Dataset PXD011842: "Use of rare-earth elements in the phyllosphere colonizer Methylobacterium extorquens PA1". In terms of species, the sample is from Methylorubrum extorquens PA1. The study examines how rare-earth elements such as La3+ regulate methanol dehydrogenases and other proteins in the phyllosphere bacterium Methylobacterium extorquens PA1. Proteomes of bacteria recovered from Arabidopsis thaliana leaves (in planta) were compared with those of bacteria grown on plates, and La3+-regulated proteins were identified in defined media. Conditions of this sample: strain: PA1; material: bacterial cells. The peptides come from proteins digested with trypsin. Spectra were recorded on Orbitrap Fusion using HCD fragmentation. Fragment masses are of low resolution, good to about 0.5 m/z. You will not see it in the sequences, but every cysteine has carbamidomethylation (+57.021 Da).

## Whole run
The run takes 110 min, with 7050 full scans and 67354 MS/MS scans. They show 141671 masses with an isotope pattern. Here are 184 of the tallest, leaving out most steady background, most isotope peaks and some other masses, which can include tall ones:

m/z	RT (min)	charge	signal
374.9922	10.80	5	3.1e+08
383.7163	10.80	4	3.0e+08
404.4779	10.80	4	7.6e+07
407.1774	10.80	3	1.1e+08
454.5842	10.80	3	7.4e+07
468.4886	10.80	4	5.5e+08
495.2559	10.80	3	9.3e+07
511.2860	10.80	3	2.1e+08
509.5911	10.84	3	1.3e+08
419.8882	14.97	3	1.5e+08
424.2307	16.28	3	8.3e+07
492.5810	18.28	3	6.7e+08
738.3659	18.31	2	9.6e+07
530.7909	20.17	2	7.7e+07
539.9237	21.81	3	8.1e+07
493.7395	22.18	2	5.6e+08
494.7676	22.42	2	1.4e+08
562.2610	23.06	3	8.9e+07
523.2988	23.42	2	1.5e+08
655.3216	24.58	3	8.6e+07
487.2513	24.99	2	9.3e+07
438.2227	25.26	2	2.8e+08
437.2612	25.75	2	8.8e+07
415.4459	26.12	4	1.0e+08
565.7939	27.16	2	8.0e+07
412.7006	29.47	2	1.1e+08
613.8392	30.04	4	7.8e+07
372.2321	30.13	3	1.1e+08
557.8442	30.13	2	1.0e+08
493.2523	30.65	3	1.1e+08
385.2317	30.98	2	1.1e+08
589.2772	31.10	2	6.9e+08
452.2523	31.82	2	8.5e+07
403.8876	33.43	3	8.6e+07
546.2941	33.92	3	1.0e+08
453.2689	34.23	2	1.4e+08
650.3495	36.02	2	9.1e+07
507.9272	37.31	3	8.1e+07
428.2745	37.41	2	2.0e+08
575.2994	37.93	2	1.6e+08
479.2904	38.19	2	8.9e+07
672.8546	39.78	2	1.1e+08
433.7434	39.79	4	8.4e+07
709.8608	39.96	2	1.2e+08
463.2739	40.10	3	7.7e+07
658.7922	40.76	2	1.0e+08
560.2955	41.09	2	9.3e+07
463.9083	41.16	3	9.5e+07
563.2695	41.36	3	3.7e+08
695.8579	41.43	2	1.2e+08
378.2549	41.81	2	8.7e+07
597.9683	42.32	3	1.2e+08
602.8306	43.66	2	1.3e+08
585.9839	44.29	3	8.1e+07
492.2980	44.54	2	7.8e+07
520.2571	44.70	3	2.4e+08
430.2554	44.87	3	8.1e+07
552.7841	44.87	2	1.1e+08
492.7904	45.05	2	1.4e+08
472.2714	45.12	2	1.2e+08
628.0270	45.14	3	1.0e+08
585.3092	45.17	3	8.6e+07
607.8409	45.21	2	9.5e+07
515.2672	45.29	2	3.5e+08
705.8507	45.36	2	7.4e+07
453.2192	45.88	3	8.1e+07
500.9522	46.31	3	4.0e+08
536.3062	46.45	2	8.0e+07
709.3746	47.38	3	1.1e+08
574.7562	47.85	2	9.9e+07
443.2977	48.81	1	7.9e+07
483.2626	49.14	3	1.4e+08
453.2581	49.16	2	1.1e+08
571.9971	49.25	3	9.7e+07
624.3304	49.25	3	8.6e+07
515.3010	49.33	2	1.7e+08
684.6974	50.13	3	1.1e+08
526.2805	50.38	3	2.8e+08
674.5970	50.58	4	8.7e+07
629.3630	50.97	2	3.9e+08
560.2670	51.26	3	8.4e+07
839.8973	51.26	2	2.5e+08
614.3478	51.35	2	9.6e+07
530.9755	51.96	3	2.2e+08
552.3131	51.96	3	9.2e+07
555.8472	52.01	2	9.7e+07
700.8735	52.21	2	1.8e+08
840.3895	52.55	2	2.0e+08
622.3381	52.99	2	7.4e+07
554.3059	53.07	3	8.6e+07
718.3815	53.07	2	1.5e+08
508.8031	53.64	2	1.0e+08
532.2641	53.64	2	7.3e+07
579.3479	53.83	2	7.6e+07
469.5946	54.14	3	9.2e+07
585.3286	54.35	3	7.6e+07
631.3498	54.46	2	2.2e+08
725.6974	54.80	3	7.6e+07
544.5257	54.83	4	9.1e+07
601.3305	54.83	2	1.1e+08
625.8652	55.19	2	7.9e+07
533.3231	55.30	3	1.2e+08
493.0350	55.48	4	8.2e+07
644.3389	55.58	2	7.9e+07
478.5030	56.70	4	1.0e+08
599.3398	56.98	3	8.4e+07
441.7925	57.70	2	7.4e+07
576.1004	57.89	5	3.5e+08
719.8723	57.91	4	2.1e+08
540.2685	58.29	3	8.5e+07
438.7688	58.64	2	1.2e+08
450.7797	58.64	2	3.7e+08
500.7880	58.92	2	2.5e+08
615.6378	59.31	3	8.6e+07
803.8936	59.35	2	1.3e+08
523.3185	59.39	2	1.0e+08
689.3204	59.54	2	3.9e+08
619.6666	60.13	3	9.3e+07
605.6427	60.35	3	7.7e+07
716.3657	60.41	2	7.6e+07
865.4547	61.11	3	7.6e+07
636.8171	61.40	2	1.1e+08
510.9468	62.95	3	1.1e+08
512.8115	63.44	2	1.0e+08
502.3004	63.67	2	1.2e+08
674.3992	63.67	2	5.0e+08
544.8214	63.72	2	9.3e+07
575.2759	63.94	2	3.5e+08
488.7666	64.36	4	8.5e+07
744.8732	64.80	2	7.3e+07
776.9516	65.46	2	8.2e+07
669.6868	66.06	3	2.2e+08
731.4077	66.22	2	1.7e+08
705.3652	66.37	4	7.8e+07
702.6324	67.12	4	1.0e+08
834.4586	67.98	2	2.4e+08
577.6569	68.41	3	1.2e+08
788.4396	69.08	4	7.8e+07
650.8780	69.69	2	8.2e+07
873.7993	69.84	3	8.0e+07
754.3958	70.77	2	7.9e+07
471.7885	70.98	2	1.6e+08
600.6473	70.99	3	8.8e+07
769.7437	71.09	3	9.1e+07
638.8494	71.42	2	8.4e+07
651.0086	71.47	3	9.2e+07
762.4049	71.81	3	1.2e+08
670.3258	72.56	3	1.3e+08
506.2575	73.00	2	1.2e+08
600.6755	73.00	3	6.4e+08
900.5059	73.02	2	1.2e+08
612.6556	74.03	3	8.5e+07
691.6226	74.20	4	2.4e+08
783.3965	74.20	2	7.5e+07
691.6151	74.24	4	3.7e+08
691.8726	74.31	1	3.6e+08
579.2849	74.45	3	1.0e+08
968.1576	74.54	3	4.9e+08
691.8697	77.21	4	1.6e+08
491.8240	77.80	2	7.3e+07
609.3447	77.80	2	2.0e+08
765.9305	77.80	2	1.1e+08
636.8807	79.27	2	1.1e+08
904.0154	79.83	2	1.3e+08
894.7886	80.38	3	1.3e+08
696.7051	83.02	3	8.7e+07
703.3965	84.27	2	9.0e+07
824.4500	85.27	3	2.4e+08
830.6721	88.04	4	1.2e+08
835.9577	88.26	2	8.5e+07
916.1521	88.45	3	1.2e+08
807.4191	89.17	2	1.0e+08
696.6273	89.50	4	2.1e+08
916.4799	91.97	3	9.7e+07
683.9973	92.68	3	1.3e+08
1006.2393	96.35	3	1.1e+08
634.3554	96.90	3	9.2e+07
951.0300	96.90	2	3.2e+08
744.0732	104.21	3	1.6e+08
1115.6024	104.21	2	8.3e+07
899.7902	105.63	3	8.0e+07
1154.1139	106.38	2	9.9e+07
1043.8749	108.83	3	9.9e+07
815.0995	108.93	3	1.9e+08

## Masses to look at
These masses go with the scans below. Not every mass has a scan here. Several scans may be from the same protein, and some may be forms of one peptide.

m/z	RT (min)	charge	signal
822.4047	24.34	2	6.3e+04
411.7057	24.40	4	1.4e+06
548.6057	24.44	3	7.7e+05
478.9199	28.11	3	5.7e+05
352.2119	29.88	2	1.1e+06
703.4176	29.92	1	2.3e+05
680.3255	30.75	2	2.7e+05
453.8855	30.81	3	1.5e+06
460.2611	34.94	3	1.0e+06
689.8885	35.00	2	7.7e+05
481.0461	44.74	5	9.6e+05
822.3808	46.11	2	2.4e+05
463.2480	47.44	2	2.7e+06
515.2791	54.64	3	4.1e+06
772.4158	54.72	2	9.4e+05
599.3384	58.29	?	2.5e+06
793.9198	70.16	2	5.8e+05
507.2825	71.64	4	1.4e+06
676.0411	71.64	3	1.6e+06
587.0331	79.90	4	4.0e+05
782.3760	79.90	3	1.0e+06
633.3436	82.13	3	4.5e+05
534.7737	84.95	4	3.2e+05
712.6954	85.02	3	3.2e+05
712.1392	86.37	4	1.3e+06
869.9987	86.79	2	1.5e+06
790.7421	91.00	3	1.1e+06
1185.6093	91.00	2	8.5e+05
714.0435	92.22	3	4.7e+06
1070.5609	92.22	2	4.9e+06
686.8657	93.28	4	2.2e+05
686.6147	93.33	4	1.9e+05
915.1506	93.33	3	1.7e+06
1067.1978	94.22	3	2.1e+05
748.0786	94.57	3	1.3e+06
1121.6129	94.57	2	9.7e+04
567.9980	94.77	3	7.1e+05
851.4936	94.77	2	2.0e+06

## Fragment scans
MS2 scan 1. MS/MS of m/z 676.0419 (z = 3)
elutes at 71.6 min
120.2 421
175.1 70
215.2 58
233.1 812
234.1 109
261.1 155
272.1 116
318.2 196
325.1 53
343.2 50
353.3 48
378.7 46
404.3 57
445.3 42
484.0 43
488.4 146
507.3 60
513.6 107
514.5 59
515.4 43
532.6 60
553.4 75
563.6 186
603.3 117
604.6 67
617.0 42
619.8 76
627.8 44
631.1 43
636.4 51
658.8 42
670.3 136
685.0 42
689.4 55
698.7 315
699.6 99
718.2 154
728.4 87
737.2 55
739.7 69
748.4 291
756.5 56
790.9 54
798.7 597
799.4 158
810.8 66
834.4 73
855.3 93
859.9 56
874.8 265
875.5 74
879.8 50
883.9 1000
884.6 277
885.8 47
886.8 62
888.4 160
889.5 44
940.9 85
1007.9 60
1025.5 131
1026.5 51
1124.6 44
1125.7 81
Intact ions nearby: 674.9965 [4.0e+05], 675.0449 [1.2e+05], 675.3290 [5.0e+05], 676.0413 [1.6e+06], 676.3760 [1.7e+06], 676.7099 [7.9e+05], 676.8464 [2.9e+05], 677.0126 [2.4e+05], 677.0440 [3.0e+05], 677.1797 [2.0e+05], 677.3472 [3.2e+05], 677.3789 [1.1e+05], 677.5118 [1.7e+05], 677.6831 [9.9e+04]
Assignments: immonium F 120.2, a_2 233.1, b_2 261.1, b_3 318.2, y_4 488.4, y_9++ 513.6, y_5 603.3, y_13-H2O++ 689.4, y_13++ 698.7, y_14++ 748.4, y_15++ or b_16++ 798.7, y_16++ 855.3, y_17++ 883.9, b_9-H2O 884.6, y_8 888.4, y_8 iso1 889.5, b_18++ 940.9, y_9 1025.5, y_9 iso1 1026.5, y_10 1124.6
Sequence: FLGLTVGTIVHGLDDGQRK
Match confidence: 99%
Source protein: Protein translocase subunit SecA (secA, B7KUB4, Methylorubrum extorquens)

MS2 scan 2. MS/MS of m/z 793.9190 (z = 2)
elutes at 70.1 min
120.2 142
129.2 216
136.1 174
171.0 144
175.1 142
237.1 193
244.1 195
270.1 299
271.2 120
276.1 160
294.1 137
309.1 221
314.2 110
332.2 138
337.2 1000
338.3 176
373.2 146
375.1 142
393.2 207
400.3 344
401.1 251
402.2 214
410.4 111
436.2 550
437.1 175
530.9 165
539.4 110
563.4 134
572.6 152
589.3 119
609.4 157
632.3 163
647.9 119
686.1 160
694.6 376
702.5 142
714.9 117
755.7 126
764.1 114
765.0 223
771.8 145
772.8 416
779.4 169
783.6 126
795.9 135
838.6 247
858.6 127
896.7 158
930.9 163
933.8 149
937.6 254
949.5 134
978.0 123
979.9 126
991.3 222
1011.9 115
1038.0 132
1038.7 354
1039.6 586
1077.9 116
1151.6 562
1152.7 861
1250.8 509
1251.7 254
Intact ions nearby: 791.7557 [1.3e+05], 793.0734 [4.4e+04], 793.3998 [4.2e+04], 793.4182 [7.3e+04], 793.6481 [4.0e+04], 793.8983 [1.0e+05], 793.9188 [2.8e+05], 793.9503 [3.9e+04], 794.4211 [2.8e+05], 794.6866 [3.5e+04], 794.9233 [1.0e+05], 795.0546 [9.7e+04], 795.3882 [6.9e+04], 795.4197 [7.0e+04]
Assignments: immonium Y 136.1, y_1 175.1, a_3 309.1, b_3 337.2, b_4 436.2, b_4 iso1 437.1, y_5 609.4, b_6-H2O 632.3, y_12++ 694.6, y_7 838.6, y_8 937.6, y_9 1038.7, y_10 1151.6, y_11 1250.8, y_11 iso1 1251.7
Sequence: (carb)-GVHVITVNDYLASR
Match confidence: 85%
Source protein: Protein translocase subunit SecA (secA, B7KUB4, Methylorubrum extorquens)

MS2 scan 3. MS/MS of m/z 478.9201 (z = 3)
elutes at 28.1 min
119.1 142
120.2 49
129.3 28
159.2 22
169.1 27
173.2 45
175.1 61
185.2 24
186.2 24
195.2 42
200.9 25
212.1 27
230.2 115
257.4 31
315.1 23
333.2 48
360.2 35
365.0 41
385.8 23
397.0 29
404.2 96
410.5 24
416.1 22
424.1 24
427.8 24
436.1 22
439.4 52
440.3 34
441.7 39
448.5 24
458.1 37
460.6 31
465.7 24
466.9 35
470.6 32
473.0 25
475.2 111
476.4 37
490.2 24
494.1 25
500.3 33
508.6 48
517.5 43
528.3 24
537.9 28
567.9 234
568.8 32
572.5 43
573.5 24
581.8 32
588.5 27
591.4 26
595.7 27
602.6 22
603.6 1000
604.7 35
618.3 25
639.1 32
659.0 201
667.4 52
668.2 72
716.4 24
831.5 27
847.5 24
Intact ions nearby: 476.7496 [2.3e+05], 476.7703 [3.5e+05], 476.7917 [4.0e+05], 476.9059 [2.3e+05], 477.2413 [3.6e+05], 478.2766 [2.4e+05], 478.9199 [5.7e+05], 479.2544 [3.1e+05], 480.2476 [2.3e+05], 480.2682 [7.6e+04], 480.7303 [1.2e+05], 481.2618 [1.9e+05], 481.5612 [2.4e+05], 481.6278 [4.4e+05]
Assignments: y_1 175.1, b_2-H2O 212.1, b_2 230.2, y_3 333.2, b_6++ 360.2, y_4 404.2, y_5 475.2, y_5 iso1 476.4, y_10++ 567.9, y_11++ 603.6, y_12++ 667.4, y_7 716.4, y_8 831.5
Sequence: TQAFRDQLAAGTR
Match confidence: 99%
Source protein: a variant or close relative of Protein translocase subunit SecA (secA, B7KUB4, Methylorubrum extorquens)

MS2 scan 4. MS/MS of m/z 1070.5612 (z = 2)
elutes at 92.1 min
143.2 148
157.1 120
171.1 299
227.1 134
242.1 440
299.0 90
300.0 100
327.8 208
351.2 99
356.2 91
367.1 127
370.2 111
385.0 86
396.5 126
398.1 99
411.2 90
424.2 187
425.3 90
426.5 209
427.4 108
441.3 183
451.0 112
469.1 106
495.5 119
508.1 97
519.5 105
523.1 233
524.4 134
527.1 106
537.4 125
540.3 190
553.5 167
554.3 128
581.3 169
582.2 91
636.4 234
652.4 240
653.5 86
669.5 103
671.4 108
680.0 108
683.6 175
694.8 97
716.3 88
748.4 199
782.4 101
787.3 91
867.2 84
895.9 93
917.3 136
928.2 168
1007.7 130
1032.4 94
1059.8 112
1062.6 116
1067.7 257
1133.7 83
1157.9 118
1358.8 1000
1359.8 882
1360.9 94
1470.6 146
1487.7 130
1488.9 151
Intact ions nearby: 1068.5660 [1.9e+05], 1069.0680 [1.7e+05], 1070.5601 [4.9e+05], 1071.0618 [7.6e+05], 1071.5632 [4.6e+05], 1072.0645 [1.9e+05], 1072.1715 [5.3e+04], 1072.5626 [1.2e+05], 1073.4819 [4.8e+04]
Assignments: a_2 143.2, y_1-H2O 157.1, b_2 171.1, b_3 242.1, a_5 441.3, b_6 540.3, b_7-NH3 636.4, y_12++ 680.0, y_6 748.4, b_8 782.4, y_12 1358.8, y_12 iso1 1359.8, y_13 1487.7, y_13 iso1 1488.9
Sequence: VAAINALEPEISALSDEELR
Match confidence: 90%
Source protein: Protein translocase subunit SecA (secA, B7KUB4, Methylorubrum extorquens) (or a close relative)

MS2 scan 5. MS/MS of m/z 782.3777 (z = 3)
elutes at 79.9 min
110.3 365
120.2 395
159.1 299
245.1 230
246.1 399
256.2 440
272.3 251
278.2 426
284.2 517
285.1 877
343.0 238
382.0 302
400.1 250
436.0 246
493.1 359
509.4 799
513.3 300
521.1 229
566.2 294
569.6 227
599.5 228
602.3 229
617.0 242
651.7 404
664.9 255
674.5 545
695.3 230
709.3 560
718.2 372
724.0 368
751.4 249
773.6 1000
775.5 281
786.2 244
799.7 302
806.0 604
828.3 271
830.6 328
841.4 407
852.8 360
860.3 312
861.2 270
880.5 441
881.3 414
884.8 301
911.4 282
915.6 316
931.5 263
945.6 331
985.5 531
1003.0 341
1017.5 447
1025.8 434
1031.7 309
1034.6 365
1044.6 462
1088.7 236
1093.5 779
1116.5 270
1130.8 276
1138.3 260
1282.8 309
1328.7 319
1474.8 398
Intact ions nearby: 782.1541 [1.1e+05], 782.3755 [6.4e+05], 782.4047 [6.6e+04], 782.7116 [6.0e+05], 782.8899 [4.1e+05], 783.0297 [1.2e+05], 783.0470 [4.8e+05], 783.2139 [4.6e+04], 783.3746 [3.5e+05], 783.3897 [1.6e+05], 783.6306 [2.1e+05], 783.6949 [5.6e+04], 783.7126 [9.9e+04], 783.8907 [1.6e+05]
Assignments: immonium H 110.3, immonium F 120.2, y_2 278.2, b_2 285.1, b_3 400.1, y_9++ 509.4, y_10++ 566.2, b_11-H2O++ 599.5, b_12++ 664.9, y_13++ 709.3, y_7 751.4, b_15++ 841.4, y_16++ 860.3, y_8 880.5, b_8-NH3 911.4, b_9 985.5, y_9 1017.5, b_19++ 1034.6, b_10 1116.5, y_10 1130.8, b_12 1328.7, y_14 1474.8
Sequence: HFDVQMIGGMVLHESGISEMK
Match confidence: 99%
Source protein: Protein translocase subunit SecA (secA, B7KUB4, Methylorubrum extorquens)

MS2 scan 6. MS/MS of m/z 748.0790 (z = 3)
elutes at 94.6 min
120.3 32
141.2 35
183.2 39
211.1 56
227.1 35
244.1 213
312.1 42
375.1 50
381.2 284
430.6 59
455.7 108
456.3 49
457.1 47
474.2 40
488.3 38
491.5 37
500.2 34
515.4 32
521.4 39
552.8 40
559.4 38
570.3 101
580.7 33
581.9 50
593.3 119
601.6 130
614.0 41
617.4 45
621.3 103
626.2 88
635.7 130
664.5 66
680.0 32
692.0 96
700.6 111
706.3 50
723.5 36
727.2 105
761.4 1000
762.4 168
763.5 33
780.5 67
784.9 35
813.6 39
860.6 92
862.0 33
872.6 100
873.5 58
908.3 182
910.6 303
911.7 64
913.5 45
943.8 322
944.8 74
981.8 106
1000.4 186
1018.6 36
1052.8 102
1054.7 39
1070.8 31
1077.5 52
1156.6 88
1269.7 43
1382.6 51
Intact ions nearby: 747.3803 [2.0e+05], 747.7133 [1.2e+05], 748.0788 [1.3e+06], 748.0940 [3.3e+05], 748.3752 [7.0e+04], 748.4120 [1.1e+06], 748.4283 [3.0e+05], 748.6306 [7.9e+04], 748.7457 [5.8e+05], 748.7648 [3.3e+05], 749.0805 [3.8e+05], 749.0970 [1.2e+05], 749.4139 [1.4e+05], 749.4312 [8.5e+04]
Assignments: b_2-NH3 227.1, b_2 244.1, y_7++ 381.2, b_10++ 521.4, b_11-NH3++ or b_11-H2O++ 570.3, y_5 593.3, y_11++ 601.6, b_12-H2O++ 626.2, b_12++ 635.7, y_6 664.5, b_13++ 692.0, y_7 761.4, y_7 iso1 762.4, b_8 813.6, y_8 860.6, y_16++ 872.6, y_17++ 908.3, y_18++ 943.8, y_19++ 1000.4, b_11 1156.6, b_12 1269.7, b_13 1382.6
Sequence: DQLAAGTRLDDLLVPAFATVR
Match confidence: 99%
Source protein: Protein translocase subunit SecA (secA, B7KUB4, Methylorubrum extorquens)

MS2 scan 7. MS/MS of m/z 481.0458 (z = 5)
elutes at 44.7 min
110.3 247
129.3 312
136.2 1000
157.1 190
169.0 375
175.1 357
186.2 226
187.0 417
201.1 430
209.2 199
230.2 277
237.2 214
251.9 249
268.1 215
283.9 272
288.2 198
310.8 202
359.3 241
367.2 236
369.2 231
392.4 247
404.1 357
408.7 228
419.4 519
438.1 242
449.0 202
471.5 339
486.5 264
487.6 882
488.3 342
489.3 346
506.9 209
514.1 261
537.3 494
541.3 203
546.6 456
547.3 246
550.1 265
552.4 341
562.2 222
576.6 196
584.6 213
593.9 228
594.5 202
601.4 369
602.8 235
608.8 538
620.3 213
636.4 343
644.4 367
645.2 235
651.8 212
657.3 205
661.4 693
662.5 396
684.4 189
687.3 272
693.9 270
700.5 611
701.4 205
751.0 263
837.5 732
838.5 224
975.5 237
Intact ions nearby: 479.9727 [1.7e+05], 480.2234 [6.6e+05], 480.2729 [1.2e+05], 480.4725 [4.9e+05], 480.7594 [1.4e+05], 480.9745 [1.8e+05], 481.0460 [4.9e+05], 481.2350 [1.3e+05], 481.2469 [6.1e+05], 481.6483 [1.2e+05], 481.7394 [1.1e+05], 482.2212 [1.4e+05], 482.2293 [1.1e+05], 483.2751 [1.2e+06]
Assignments: immonium H 110.3, immonium Y 136.2, y_1-H2O 157.1, y_1 175.1, b_2 187.0, y_2 288.2, y_3 359.3, y_7++ 419.4, y_4 487.6, y_10++ 593.9, y_5 601.4, y_11++ 644.4, y_12++ 693.9, y_6 700.5, y_6 iso1 701.4, y_13++ 751.0, y_7 837.5, y_7 iso1 838.5
Sequence: EGDLYDAHNVTIVHHVNQALR
Match confidence: 99%
Source protein: Protein translocase subunit SecA (secA, B7KUB4, Methylorubrum extorquens)

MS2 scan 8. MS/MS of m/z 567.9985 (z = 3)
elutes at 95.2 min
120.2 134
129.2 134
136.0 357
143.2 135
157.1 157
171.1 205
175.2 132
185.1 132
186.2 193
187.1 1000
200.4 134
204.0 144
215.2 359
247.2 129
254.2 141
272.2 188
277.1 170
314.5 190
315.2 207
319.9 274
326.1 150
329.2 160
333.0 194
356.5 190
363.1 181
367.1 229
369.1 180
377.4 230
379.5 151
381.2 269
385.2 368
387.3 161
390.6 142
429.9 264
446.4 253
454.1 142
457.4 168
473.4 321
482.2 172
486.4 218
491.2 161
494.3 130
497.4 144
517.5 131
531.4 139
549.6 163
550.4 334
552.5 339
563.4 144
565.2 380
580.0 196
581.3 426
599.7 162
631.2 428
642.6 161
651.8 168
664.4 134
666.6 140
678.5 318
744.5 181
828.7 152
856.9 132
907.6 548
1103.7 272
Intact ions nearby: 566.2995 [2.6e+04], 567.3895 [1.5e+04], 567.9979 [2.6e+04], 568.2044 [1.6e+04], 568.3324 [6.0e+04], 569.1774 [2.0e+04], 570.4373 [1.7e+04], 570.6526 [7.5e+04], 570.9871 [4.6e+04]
Assignments: y_1-H2O 129.2, immonium Y 136.0, y_2-H2O 186.2, a_2 187.1, y_2 204.0, b_2 215.2, y_3-H2O 315.2, y_3 333.0, b_4 385.2, y_4 446.4, b_5 486.4, y_5 517.5, y_10++ 552.5, b_6-H2O 581.3, y_6 631.2, b_7-H2O 678.5, y_7 or y_14++ 744.5, y_8 907.6, y_10 1103.7
Sequence: TLVATLPVYLNALEGK
Match confidence: 99%
Source protein: Protein translocase subunit SecA (secA, B7KUB4, Methylorubrum extorquens)

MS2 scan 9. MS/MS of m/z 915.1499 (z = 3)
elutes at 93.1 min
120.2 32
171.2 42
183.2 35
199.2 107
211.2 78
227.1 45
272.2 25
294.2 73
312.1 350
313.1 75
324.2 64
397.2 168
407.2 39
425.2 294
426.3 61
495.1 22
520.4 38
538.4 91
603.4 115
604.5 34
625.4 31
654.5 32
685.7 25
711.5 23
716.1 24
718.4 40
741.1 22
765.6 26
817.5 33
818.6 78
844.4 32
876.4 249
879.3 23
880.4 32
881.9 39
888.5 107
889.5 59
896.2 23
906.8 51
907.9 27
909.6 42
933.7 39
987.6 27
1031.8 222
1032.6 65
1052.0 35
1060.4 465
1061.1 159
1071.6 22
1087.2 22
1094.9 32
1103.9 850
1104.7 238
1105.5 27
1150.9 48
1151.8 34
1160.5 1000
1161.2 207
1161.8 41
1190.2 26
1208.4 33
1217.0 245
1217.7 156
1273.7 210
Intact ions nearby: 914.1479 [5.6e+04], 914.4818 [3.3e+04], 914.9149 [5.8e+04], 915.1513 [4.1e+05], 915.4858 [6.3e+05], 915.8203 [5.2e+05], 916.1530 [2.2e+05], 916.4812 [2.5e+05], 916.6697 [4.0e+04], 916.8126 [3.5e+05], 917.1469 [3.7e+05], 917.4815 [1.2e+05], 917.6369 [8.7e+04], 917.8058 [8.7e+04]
Assignments: a_2 171.2, b_2 199.2, y_2 272.2, b_3-H2O 294.2, b_3 312.1, a_4 397.2, b_4-H2O 407.2, b_4 425.2, b_4 iso1 426.3, b_5-H2O 520.4, b_5 538.4, y_5 603.4, y_5 iso1 604.5, b_6 625.4, y_6 718.4, y_7 817.5, y_14++ 818.6, y_15++ 876.4, y_8 888.5, y_8 iso1 889.5, y_16++ 933.7, y_9 987.6, y_18++ 1031.8, y_19++ 1060.4, y_20++ 1103.9, y_21++ 1160.5, y_22++ 1217.0
Sequence: TPLIISGPVDDRSELYVAVDTVMPR
Match confidence: 99%
Source protein: Protein translocase subunit SecA (secA, B7KUB4, Methylorubrum extorquens)

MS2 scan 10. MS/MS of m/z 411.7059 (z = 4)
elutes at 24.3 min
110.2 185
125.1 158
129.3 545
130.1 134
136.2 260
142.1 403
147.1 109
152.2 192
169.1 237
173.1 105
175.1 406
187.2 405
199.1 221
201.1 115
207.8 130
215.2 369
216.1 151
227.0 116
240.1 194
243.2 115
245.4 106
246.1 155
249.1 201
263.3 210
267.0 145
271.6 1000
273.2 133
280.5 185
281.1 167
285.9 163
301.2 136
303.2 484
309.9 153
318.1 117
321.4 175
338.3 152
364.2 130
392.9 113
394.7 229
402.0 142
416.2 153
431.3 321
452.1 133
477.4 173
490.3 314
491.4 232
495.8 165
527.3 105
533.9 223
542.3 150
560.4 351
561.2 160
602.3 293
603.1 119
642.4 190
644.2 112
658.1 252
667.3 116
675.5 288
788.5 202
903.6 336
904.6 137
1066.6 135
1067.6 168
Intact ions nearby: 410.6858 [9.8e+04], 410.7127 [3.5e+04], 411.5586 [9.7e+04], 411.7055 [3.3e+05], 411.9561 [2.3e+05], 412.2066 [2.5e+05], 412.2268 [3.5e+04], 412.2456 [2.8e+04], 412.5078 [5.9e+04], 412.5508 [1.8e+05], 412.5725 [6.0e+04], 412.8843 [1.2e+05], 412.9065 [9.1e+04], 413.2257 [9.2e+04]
Assignments: immonium H 110.2, immonium Y 136.2, y_2++ 152.2, y_1 175.1, a_2 187.2, b_2 215.2, y_2 303.2, y_5++ 338.3, y_6++ 394.7, y_3 431.3, y_8++ or b_9-H2O++ 533.9, y_4 560.4, y_9++ 602.3, y_10++ 667.3, y_5 675.5, y_6 788.5, y_7 903.6, y_7 iso1 904.6, y_8 1066.6
Sequence: LTPEHYDLDEKQR
Match confidence: 99%
Source protein: Protein translocase subunit SecA (secA, B7KUB4, Methylorubrum extorquens)

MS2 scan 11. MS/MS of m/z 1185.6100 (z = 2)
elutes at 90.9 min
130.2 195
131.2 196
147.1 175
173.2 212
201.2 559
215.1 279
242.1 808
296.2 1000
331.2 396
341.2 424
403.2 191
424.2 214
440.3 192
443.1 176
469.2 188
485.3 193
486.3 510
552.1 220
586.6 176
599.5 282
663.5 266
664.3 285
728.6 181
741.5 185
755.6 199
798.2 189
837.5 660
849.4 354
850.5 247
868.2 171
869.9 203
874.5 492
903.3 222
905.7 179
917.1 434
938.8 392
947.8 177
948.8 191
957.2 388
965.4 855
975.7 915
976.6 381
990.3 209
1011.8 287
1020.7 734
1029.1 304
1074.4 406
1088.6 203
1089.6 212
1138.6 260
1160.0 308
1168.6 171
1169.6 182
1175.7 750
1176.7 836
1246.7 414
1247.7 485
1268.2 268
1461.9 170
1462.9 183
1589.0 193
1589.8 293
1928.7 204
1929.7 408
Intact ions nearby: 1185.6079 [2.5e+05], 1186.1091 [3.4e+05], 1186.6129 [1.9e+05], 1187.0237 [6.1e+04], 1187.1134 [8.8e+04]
Assignments: a_2 173.2, b_2 201.2, b_3-H2O 296.2, b_4-H2O 424.2, y_3 485.3, y_4 599.5, y_6 874.5, y_16++ 965.4, y_7 975.7, y_7 iso1 976.6, y_17++ 1029.1, y_8 1088.6, y_9 1175.7, prec-H2O++ 1176.7, y_10 1246.7, y_13 1589.0
Sequence: VTIQPENQTLASITFQNYFR
Match confidence: 99%
Source protein: Protein translocase subunit SecA (secA, B7KUB4, Methylorubrum extorquens)

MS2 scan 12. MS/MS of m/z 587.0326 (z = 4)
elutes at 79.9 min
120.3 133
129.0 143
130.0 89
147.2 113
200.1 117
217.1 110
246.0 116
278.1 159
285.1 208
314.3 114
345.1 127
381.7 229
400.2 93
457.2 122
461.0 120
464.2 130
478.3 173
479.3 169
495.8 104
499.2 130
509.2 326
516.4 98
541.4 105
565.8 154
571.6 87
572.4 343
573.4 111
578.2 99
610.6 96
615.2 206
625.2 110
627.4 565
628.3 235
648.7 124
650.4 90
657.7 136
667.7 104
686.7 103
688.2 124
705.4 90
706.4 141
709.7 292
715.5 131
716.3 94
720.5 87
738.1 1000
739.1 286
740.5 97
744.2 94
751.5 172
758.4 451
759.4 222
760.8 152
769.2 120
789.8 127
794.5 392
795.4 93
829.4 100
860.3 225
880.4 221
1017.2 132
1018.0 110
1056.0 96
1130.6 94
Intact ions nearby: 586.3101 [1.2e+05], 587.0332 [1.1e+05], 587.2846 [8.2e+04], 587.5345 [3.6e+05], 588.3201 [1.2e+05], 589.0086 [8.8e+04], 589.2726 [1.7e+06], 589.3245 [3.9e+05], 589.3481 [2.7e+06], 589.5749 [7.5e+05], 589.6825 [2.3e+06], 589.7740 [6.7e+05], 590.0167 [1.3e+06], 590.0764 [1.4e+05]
Same neutral mass as scan 5, at another charge and at about the same time. Shared peaks include that scan's y_2, y_7, y_8, y_9++, y_10, y_10++, y_13++ and y_16++.
Assignments: immonium F 120.3, y_1-H2O 129.0, y_1 147.2, y_2 278.1, b_2 285.1, b_5++ 314.3, b_3 400.2, b_4 499.2, y_9++ 509.2, y_10++ 565.8, y_11++ 615.2, b_5 627.4, b_5 iso1 628.3, y_13++ 709.7, y_14++ 738.1, y_7 751.5, b_6 758.4, b_6 iso1 759.4, y_15++ 794.5, y_16++ 860.3, y_8 880.4, y_10 1130.6
Sequence: HFDVQMIGGMVLHESGISEMK
Match confidence: 99%
Source protein: Protein translocase subunit SecA (secA, B7KUB4, Methylorubrum extorquens)

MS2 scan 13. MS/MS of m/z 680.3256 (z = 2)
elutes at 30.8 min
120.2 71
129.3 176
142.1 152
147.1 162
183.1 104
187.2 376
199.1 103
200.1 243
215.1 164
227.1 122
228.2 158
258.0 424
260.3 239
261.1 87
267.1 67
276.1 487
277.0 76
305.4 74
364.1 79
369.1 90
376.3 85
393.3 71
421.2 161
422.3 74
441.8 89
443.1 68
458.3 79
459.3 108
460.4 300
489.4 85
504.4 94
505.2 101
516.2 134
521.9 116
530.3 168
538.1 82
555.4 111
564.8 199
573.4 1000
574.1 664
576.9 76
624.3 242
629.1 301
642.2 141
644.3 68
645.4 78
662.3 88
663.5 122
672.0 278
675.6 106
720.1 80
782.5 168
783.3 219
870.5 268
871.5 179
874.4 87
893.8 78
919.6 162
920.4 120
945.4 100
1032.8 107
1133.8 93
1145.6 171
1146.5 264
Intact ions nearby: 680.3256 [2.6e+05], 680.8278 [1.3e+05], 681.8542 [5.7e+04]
Against scan 10, the neutral mass is about 284.16 Da lighter. Recurring here: scan 10's b_2. Moved by the same mass, divided by the ion's charge: scan 10's y_3 to 147.1 (y_1 here), y_4 to 276.1 (y_2 here), y_6 to 504.4 (y_4 here), y_8 to 782.5 (y_6 here), y_9++ to 460.4 (y_7++ here).
Assignments: y_1-H2O 129.3, y_1 147.1, a_2 187.2, b_2 215.1, y_2 276.1, y_7++ 460.4, y_4 504.4, y_9++ 573.4, y_6 782.5, y_7 919.6, y_7 iso1 920.4, y_9 1145.6
Sequence: LTPEHYDLDEK
Match confidence: 98%
Source protein: Protein translocase subunit SecA (secA, B7KUB4, Methylorubrum extorquens)

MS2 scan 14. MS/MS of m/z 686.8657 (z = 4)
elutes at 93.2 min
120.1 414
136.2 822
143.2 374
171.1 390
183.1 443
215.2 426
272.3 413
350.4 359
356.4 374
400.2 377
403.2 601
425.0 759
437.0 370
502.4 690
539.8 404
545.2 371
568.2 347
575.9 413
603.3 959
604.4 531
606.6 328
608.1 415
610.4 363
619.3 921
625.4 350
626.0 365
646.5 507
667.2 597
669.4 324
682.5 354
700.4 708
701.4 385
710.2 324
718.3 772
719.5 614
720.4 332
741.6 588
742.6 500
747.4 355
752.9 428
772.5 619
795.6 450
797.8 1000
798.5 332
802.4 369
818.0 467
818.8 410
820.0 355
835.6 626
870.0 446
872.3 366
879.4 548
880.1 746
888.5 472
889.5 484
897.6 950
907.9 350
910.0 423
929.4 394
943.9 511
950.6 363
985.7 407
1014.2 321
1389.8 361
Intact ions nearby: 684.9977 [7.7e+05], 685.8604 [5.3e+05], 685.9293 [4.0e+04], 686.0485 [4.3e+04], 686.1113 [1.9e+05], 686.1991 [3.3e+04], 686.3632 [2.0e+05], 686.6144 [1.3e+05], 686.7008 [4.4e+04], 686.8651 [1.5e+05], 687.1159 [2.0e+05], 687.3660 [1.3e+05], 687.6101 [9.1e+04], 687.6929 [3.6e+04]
Assignments: immonium Y 136.2, a_2 171.1, y_2 272.3, y_3 403.2, y_4 502.4, y_5 603.3, b_6 625.4, y_6 718.3, b_15++ 797.8, b_16++ 879.4, y_8 888.5
Sequence: TPLIISGPVDDRSELYVAVDTVMPR at M+1
Match confidence: 98%
Source protein: Protein translocase subunit SecA (secA, B7KUB4, Methylorubrum extorquens)

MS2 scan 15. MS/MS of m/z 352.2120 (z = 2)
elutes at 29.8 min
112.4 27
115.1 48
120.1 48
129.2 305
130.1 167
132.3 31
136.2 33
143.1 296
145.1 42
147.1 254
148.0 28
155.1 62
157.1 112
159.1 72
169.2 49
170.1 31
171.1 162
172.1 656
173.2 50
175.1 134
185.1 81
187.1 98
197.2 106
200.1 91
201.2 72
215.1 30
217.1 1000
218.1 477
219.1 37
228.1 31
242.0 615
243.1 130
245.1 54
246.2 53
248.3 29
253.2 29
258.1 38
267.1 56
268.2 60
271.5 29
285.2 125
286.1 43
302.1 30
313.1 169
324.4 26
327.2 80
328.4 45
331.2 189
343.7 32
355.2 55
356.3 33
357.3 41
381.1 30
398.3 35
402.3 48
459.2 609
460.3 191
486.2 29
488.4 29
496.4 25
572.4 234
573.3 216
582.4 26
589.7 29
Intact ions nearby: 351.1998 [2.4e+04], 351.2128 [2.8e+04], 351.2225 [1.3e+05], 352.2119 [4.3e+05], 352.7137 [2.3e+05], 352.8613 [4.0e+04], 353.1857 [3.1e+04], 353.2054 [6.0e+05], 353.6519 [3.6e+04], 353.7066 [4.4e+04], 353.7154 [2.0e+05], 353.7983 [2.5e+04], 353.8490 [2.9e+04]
Assignments: y_1-H2O 129.2, y_1 147.1, y_2-H2O 200.1, a_2 217.1, y_2 218.1, b_2 245.1, b_3 302.1, y_3-H2O 313.1, y_3 331.2, b_4-H2O 355.2, y_4 402.3, y_5 459.2, y_5 iso1 460.3, b_5 486.2, y_6 572.4
Sequence: MLGALAK
Match confidence: 99%
Source protein: Protein translocase subunit SecA (secA, B7KUB4, Methylorubrum extorquens)

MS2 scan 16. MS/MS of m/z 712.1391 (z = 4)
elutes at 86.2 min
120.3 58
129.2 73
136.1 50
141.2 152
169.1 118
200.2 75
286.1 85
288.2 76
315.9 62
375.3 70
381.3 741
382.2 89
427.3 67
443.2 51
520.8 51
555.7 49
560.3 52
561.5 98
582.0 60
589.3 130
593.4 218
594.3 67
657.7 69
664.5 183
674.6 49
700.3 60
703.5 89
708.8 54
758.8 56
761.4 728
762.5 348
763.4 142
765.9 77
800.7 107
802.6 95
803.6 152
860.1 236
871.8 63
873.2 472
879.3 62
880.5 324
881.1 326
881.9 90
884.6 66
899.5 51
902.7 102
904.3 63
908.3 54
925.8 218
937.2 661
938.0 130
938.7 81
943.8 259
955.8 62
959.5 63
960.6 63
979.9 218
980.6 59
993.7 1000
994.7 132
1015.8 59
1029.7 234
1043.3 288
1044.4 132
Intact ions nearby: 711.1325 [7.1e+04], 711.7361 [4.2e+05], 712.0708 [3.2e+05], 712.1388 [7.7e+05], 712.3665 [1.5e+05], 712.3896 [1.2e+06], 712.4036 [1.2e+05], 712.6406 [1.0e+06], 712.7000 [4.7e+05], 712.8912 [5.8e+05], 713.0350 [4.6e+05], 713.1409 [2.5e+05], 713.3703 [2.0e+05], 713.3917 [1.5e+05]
Relative to scan 6, this peptide measures about 603.31 Da heavier. The peaks in common include scan 6's y_5, y_6, y_7, y_7++, y_17++ and y_18++. Moved by the same mass, divided by the ion's charge: scan 6's b_12++ to 937.2 (b_17++ here), b_13++ to 993.7 (b_18++ here).
Assignments: immonium F 120.3, y_3 375.3, y_7++ 381.3, y_5 593.4, y_5 iso1 594.3, y_6 664.5, b_13++ 708.8, y_7 761.4, y_7 iso1 762.5, b_16++ 880.5, y_17++ 908.3, b_17++ 937.2, y_18++ 943.8, b_18++ 993.7, b_19++ 1043.3
Sequence: TQAFRDQLAAGTRLDDLLVPAFATVR
Match confidence: 99%
Source protein: a variant or close relative of Protein translocase subunit SecA (secA, B7KUB4, Methylorubrum extorquens)

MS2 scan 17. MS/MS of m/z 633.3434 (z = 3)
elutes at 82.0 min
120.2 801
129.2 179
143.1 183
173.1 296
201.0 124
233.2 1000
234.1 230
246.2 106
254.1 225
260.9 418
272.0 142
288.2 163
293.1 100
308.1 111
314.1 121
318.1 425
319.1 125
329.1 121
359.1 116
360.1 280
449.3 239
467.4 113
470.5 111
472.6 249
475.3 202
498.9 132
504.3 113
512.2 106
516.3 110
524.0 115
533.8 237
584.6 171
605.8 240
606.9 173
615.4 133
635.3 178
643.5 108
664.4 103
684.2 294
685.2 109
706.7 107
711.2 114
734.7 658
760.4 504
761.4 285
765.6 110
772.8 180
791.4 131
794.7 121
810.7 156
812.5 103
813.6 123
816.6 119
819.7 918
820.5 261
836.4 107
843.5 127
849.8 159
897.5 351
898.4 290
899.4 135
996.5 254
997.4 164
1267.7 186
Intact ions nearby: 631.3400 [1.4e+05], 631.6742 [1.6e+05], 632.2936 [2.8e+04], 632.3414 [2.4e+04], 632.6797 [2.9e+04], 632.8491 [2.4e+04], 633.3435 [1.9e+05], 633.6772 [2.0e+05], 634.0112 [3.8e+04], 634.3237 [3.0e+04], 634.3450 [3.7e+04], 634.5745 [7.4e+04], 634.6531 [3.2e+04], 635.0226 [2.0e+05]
Compared with scan 1, the neutral mass is about 128.10 Da lighter. Shared peaks include scan 1's b_2 and b_3. Moved by the same mass, divided by the ion's charge: scan 1's y_4 to 360.1 (y_3 here), y_5 to 475.3 (y_4 here), y_8 to 760.4 (y_7 here), y_9 to 897.5 (y_8 here), y_9++ to 449.3 (y_8++ here).
Assignments: immonium F 120.2, a_2 233.2, b_2 260.9, b_3 318.1, y_3 360.1, y_8++ 449.3, y_4 475.3, y_9++ 498.9, a_5 504.3, y_17+++ 584.6, y_11++ 605.8, y_13++ 684.2, y_14++ 734.7, y_7 760.4, y_7 iso1 761.4, y_15++ 791.4, y_16++ 819.7, y_8 897.5, y_9 996.5, y_9 iso1 997.4, y_12 1267.7
Sequence: FLGLTVGTIVHGLDDGQR
Match confidence: 99%
Source protein: Protein translocase subunit SecA (secA, B7KUB4, Methylorubrum extorquens)

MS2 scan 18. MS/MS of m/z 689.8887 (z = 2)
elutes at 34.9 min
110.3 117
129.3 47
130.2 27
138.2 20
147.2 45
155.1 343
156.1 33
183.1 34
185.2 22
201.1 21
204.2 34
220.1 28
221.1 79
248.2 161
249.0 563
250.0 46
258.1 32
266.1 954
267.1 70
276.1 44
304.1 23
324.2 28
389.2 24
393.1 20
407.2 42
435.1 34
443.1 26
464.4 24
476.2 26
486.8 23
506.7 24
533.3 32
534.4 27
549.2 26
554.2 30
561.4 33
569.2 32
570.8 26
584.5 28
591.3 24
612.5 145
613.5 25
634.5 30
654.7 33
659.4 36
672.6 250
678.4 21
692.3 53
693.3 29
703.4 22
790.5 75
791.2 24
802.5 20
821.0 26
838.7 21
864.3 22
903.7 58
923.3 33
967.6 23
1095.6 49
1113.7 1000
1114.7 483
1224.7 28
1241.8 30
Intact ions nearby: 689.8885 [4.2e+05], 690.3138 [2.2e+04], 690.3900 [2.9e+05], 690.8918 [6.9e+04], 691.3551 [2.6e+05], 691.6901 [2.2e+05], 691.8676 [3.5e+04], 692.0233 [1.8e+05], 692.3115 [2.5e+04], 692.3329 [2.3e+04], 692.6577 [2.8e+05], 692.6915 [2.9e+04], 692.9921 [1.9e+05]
Assignments: y_1 147.2, b_2-H2O 248.2, b_2-NH3 249.0, y_2-H2O 258.1, b_2 266.1, y_2 276.1, y_3 389.2, y_5 533.3, a_5 561.4, y_12-H2O++ 612.5, y_6 634.5, y_8 790.5, y_11-H2O 1095.6, y_11 1113.7, y_11 iso1 1114.7, y_12-NH3 1224.7, y_12 1241.8
Sequence: HQPILVGTGSIEK
Match confidence: 99%
Source protein: Protein translocase subunit SecA (secA, B7KUB4, Methylorubrum extorquens)

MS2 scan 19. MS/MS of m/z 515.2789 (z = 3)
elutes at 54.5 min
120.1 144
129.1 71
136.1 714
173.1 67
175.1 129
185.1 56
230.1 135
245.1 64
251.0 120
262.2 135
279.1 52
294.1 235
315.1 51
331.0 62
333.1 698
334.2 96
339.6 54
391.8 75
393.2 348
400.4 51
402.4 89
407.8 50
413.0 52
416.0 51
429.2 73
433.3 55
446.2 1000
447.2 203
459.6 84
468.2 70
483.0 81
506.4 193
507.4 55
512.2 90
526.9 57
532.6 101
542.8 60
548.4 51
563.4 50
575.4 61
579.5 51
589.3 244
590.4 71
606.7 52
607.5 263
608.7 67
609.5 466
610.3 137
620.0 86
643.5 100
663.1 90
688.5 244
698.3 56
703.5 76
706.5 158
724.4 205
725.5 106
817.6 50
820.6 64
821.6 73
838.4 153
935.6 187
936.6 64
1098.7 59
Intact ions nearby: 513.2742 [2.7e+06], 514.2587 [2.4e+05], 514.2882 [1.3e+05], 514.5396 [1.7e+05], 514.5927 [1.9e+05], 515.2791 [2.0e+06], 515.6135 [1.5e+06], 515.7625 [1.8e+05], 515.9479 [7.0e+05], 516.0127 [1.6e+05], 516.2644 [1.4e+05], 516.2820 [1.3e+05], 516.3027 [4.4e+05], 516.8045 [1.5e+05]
Relative to scan 2, the neutral mass is about 43.01 Da lighter. The peaks in common include that scan's y_1, y_5 and y_7. Moved by the same mass: that scan's b_3 to 294.1, b_4 to 393.2.
Assignments: a_2 129.1, immonium Y 136.1, y_1 175.1, y_2 262.2, b_3 294.1, y_3 333.1, b_4 393.2, y_4-NH3 429.2, y_4 446.2, y_4 iso1 447.2, b_5 506.4, b_5 iso1 507.4, b_6-H2O 589.3, b_6-H2O iso1 590.4, b_6 607.5, b_6 iso1 608.7, y_5 609.5, y_5 iso1 610.3, b_7-H2O 688.5, b_7 706.5, y_6 724.4, y_6 iso1 725.5, b_8 820.6, y_7 838.4, b_9 935.6, b_9 iso1 936.6, b_10 1098.7
Sequence: GVHVITVNDYLASR
Match confidence: 99%
Source protein: Protein translocase subunit SecA (secA, B7KUB4, Methylorubrum extorquens)

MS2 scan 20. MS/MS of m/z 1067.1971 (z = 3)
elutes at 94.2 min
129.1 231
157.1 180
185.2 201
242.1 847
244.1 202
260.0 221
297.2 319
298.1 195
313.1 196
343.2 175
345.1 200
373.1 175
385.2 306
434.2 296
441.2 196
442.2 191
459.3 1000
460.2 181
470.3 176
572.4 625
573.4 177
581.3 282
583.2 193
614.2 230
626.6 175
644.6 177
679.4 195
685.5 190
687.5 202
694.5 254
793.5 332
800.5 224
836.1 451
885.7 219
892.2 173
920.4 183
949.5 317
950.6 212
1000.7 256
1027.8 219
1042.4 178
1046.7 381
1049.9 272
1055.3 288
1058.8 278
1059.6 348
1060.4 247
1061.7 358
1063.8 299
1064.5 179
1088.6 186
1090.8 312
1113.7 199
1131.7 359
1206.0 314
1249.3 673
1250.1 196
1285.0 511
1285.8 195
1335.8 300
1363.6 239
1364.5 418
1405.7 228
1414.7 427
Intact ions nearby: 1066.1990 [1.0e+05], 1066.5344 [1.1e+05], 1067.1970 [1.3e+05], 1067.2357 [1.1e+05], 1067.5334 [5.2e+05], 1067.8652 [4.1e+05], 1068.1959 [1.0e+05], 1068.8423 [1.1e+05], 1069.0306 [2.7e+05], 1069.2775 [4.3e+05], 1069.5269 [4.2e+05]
Assignments: y_1-H2O 129.1, a_2 157.1, b_2 185.2, b_3 242.1, y_2-NH3 244.1, b_4 373.1, y_4 459.3, y_4 iso1 460.2, y_5 572.4, y_5 iso1 573.4, b_7-H2O 614.2, b_8-H2O 685.5, y_6 687.5, y_8 885.7, y_9 1000.7, y_18++ 1055.3, y_19++ 1090.8, y_10 1113.7, y_21++ 1206.0, y_22++ 1249.3, y_23++ 1285.0, y_25++ 1363.6, y_26++ 1414.7
Sequence: LAGMTGTASTEADEFAEIYKLDVVDIPTNK
Match confidence: 99%
Source protein: Protein translocase subunit SecA (secA, B7KUB4, Methylorubrum extorquens)

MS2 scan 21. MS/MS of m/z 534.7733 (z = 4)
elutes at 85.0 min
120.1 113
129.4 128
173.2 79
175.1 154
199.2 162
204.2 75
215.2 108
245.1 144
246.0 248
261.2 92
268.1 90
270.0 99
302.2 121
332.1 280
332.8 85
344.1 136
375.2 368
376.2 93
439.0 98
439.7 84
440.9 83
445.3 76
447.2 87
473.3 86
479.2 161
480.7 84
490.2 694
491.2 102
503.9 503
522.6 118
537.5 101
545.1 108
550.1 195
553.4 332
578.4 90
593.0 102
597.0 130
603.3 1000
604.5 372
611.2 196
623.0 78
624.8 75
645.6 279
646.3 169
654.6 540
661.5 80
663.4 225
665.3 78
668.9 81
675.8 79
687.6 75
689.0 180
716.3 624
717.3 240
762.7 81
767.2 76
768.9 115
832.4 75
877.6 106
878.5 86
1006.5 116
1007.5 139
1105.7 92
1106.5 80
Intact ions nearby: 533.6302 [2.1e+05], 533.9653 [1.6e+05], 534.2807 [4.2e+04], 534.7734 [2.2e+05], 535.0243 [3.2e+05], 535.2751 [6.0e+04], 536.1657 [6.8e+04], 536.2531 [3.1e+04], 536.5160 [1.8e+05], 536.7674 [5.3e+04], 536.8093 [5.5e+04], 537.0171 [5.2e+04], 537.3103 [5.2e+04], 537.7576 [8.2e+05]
Assignments: immonium F 120.1, y_1 175.1, y_2 or y_4++ 246.0, y_5++ 302.2, b_3 332.1, y_3 375.2, y_3 iso1 376.2, b_8++ 439.7, b_4 479.2, y_4 490.2, y_4 iso1 491.2, b_9++ 503.9, b_10++ 553.4, y_5 603.3, y_5 iso1 604.5, b_12++ 654.6, b_6 663.4, y_6 716.3, y_6 iso1 717.3, b_14++ 767.2, b_9 1006.5, b_10 1105.7, b_10 iso1 1106.5
Sequence: GHHFAIVDEVDSILIDEAR
Match confidence: 99%
Source protein: Protein translocase subunit SecA (secA, B7KUB4, Methylorubrum extorquens)

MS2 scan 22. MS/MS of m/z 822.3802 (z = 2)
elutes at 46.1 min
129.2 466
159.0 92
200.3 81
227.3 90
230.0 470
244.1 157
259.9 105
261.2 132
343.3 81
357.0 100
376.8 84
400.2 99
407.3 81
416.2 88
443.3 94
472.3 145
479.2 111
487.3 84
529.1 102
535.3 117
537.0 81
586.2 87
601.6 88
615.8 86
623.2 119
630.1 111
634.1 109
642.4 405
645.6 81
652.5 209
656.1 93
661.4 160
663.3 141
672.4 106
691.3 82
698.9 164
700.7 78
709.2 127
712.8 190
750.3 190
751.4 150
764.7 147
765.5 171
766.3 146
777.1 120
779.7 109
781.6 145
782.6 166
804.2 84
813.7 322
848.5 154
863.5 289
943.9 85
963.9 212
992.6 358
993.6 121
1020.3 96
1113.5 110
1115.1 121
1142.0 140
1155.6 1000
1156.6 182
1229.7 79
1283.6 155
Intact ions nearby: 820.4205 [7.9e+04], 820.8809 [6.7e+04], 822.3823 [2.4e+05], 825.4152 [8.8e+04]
Assignments: b_2 230.0, b_4-NH3 472.3, y_4 535.3, y_10++ 642.4, b_5 652.5, y_5 663.3, y_6 750.3, prec-H2O++ 813.7, y_7 863.5, y_8 992.6, y_8 iso1 993.6, y_9 1155.6, y_9 iso1 1156.6, y_10 1283.6
Sequence: DNMKYELSQMTQR
Match confidence: 99%
Source protein: Protein translocase subunit SecA (secA, B7KUB4, Methylorubrum extorquens)

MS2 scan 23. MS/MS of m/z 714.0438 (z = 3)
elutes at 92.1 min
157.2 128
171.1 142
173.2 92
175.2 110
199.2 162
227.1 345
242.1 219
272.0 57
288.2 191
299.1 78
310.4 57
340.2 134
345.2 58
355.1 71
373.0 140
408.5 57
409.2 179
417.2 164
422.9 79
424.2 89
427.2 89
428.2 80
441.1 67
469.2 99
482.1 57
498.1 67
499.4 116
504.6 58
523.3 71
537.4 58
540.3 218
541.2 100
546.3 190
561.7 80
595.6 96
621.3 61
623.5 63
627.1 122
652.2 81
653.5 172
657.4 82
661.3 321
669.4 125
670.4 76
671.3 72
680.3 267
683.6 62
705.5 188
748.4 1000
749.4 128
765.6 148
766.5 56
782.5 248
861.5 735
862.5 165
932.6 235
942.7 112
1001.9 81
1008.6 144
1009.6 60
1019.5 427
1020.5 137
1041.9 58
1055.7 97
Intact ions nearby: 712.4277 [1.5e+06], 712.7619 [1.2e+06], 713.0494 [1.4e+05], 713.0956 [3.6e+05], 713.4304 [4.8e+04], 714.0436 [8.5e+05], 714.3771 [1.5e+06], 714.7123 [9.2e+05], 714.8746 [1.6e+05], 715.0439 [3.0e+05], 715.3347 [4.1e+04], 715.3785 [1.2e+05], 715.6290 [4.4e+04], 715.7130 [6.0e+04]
The same neutral mass as scan 4, in a different charge state and at about the same time. Shared peaks include scan 4's b_2, b_3, b_6, b_8 and y_6.
Assignments: y_1-H2O 157.2, b_2 171.1, y_1 175.2, b_3 242.1, y_2 288.2, b_4 355.1, y_3 417.2, b_5 469.2, b_6-NH3 523.3, b_6 540.3, b_6 iso1 541.2, y_4 546.3, b_7 653.5, y_5 661.3, y_6 748.4, y_6 iso1 749.4, b_8 782.5, y_7 861.5, y_8 932.6, b_10 1008.6, b_10 iso1 1009.6, y_9 1019.5, y_9 iso1 1020.5
Sequence: VAAINALEPEISALSDEELR
Match confidence: 99%
Source protein: Protein translocase subunit SecA (secA, B7KUB4, Methylorubrum extorquens) (or a close relative)

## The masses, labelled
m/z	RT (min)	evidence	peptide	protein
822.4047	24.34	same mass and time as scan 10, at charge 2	LTPEHYDLDEKQR	secA
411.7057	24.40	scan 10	LTPEHYDLDEKQR	secA
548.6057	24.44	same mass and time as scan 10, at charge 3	LTPEHYDLDEKQR	secA
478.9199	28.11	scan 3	TQAFRDQLAAGTR	a variant or close relative of secA
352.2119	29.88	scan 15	MLGALAK	secA
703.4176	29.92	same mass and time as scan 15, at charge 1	MLGALAK	secA
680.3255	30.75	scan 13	LTPEHYDLDEK	secA
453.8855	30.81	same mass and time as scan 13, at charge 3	LTPEHYDLDEK	secA
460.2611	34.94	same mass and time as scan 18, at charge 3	HQPILVGTGSIEK	secA
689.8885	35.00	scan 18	HQPILVGTGSIEK	secA
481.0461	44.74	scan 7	EGDLYDAHNVTIVHHVNQALR	secA
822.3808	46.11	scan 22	DNMKYELSQMTQR	secA
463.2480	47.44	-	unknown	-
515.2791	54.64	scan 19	GVHVITVNDYLASR	secA
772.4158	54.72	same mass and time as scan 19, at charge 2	GVHVITVNDYLASR	secA
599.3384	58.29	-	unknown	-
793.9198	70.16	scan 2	(carb)-GVHVITVNDYLASR	secA
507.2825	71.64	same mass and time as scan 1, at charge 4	FLGLTVGTIVHGLDDGQRK	secA
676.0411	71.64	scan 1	FLGLTVGTIVHGLDDGQRK	secA
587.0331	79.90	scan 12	HFDVQMIGGMVLHESGISEMK	secA
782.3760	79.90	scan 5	HFDVQMIGGMVLHESGISEMK	secA
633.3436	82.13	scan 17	FLGLTVGTIVHGLDDGQR	secA
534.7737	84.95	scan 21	GHHFAIVDEVDSILIDEAR	secA
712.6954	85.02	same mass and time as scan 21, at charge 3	GHHFAIVDEVDSILIDEAR	secA
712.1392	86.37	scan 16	TQAFRDQLAAGTRLDDLLVPAFATVR	a variant or close relative of secA
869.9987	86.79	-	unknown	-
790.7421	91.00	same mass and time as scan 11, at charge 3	VTIQPENQTLASITFQNYFR	secA
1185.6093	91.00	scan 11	VTIQPENQTLASITFQNYFR	secA
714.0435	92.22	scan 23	VAAINALEPEISALSDEELR	secA (or a close relative)
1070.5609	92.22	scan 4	VAAINALEPEISALSDEELR	secA (or a close relative)
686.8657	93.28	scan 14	TPLIISGPVDDRSELYVAVDTVMPR at M+1	secA
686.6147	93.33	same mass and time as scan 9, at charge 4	TPLIISGPVDDRSELYVAVDTVMPR	secA
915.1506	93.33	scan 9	TPLIISGPVDDRSELYVAVDTVMPR	secA
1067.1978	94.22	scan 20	LAGMTGTASTEADEFAEIYKLDVVDIPTNK	secA
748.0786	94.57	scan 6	DQLAAGTRLDDLLVPAFATVR	secA
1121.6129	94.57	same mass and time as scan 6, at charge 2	DQLAAGTRLDDLLVPAFATVR	secA
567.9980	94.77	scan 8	TLVATLPVYLNALEGK	secA
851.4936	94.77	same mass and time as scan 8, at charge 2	TLVATLPVYLNALEGK	secA

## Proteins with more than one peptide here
- Scans 1, 2, 3, 4, 5, 6, 7, 8, 9, 10, 11, 12, 13, 14, 15, 16, 17, 18, 19, 20, 21, 22 and 23: 19 peptides of Protein translocase subunit SecA (secA, B7KUB4, Methylorubrum extorquens) or of its close relatives.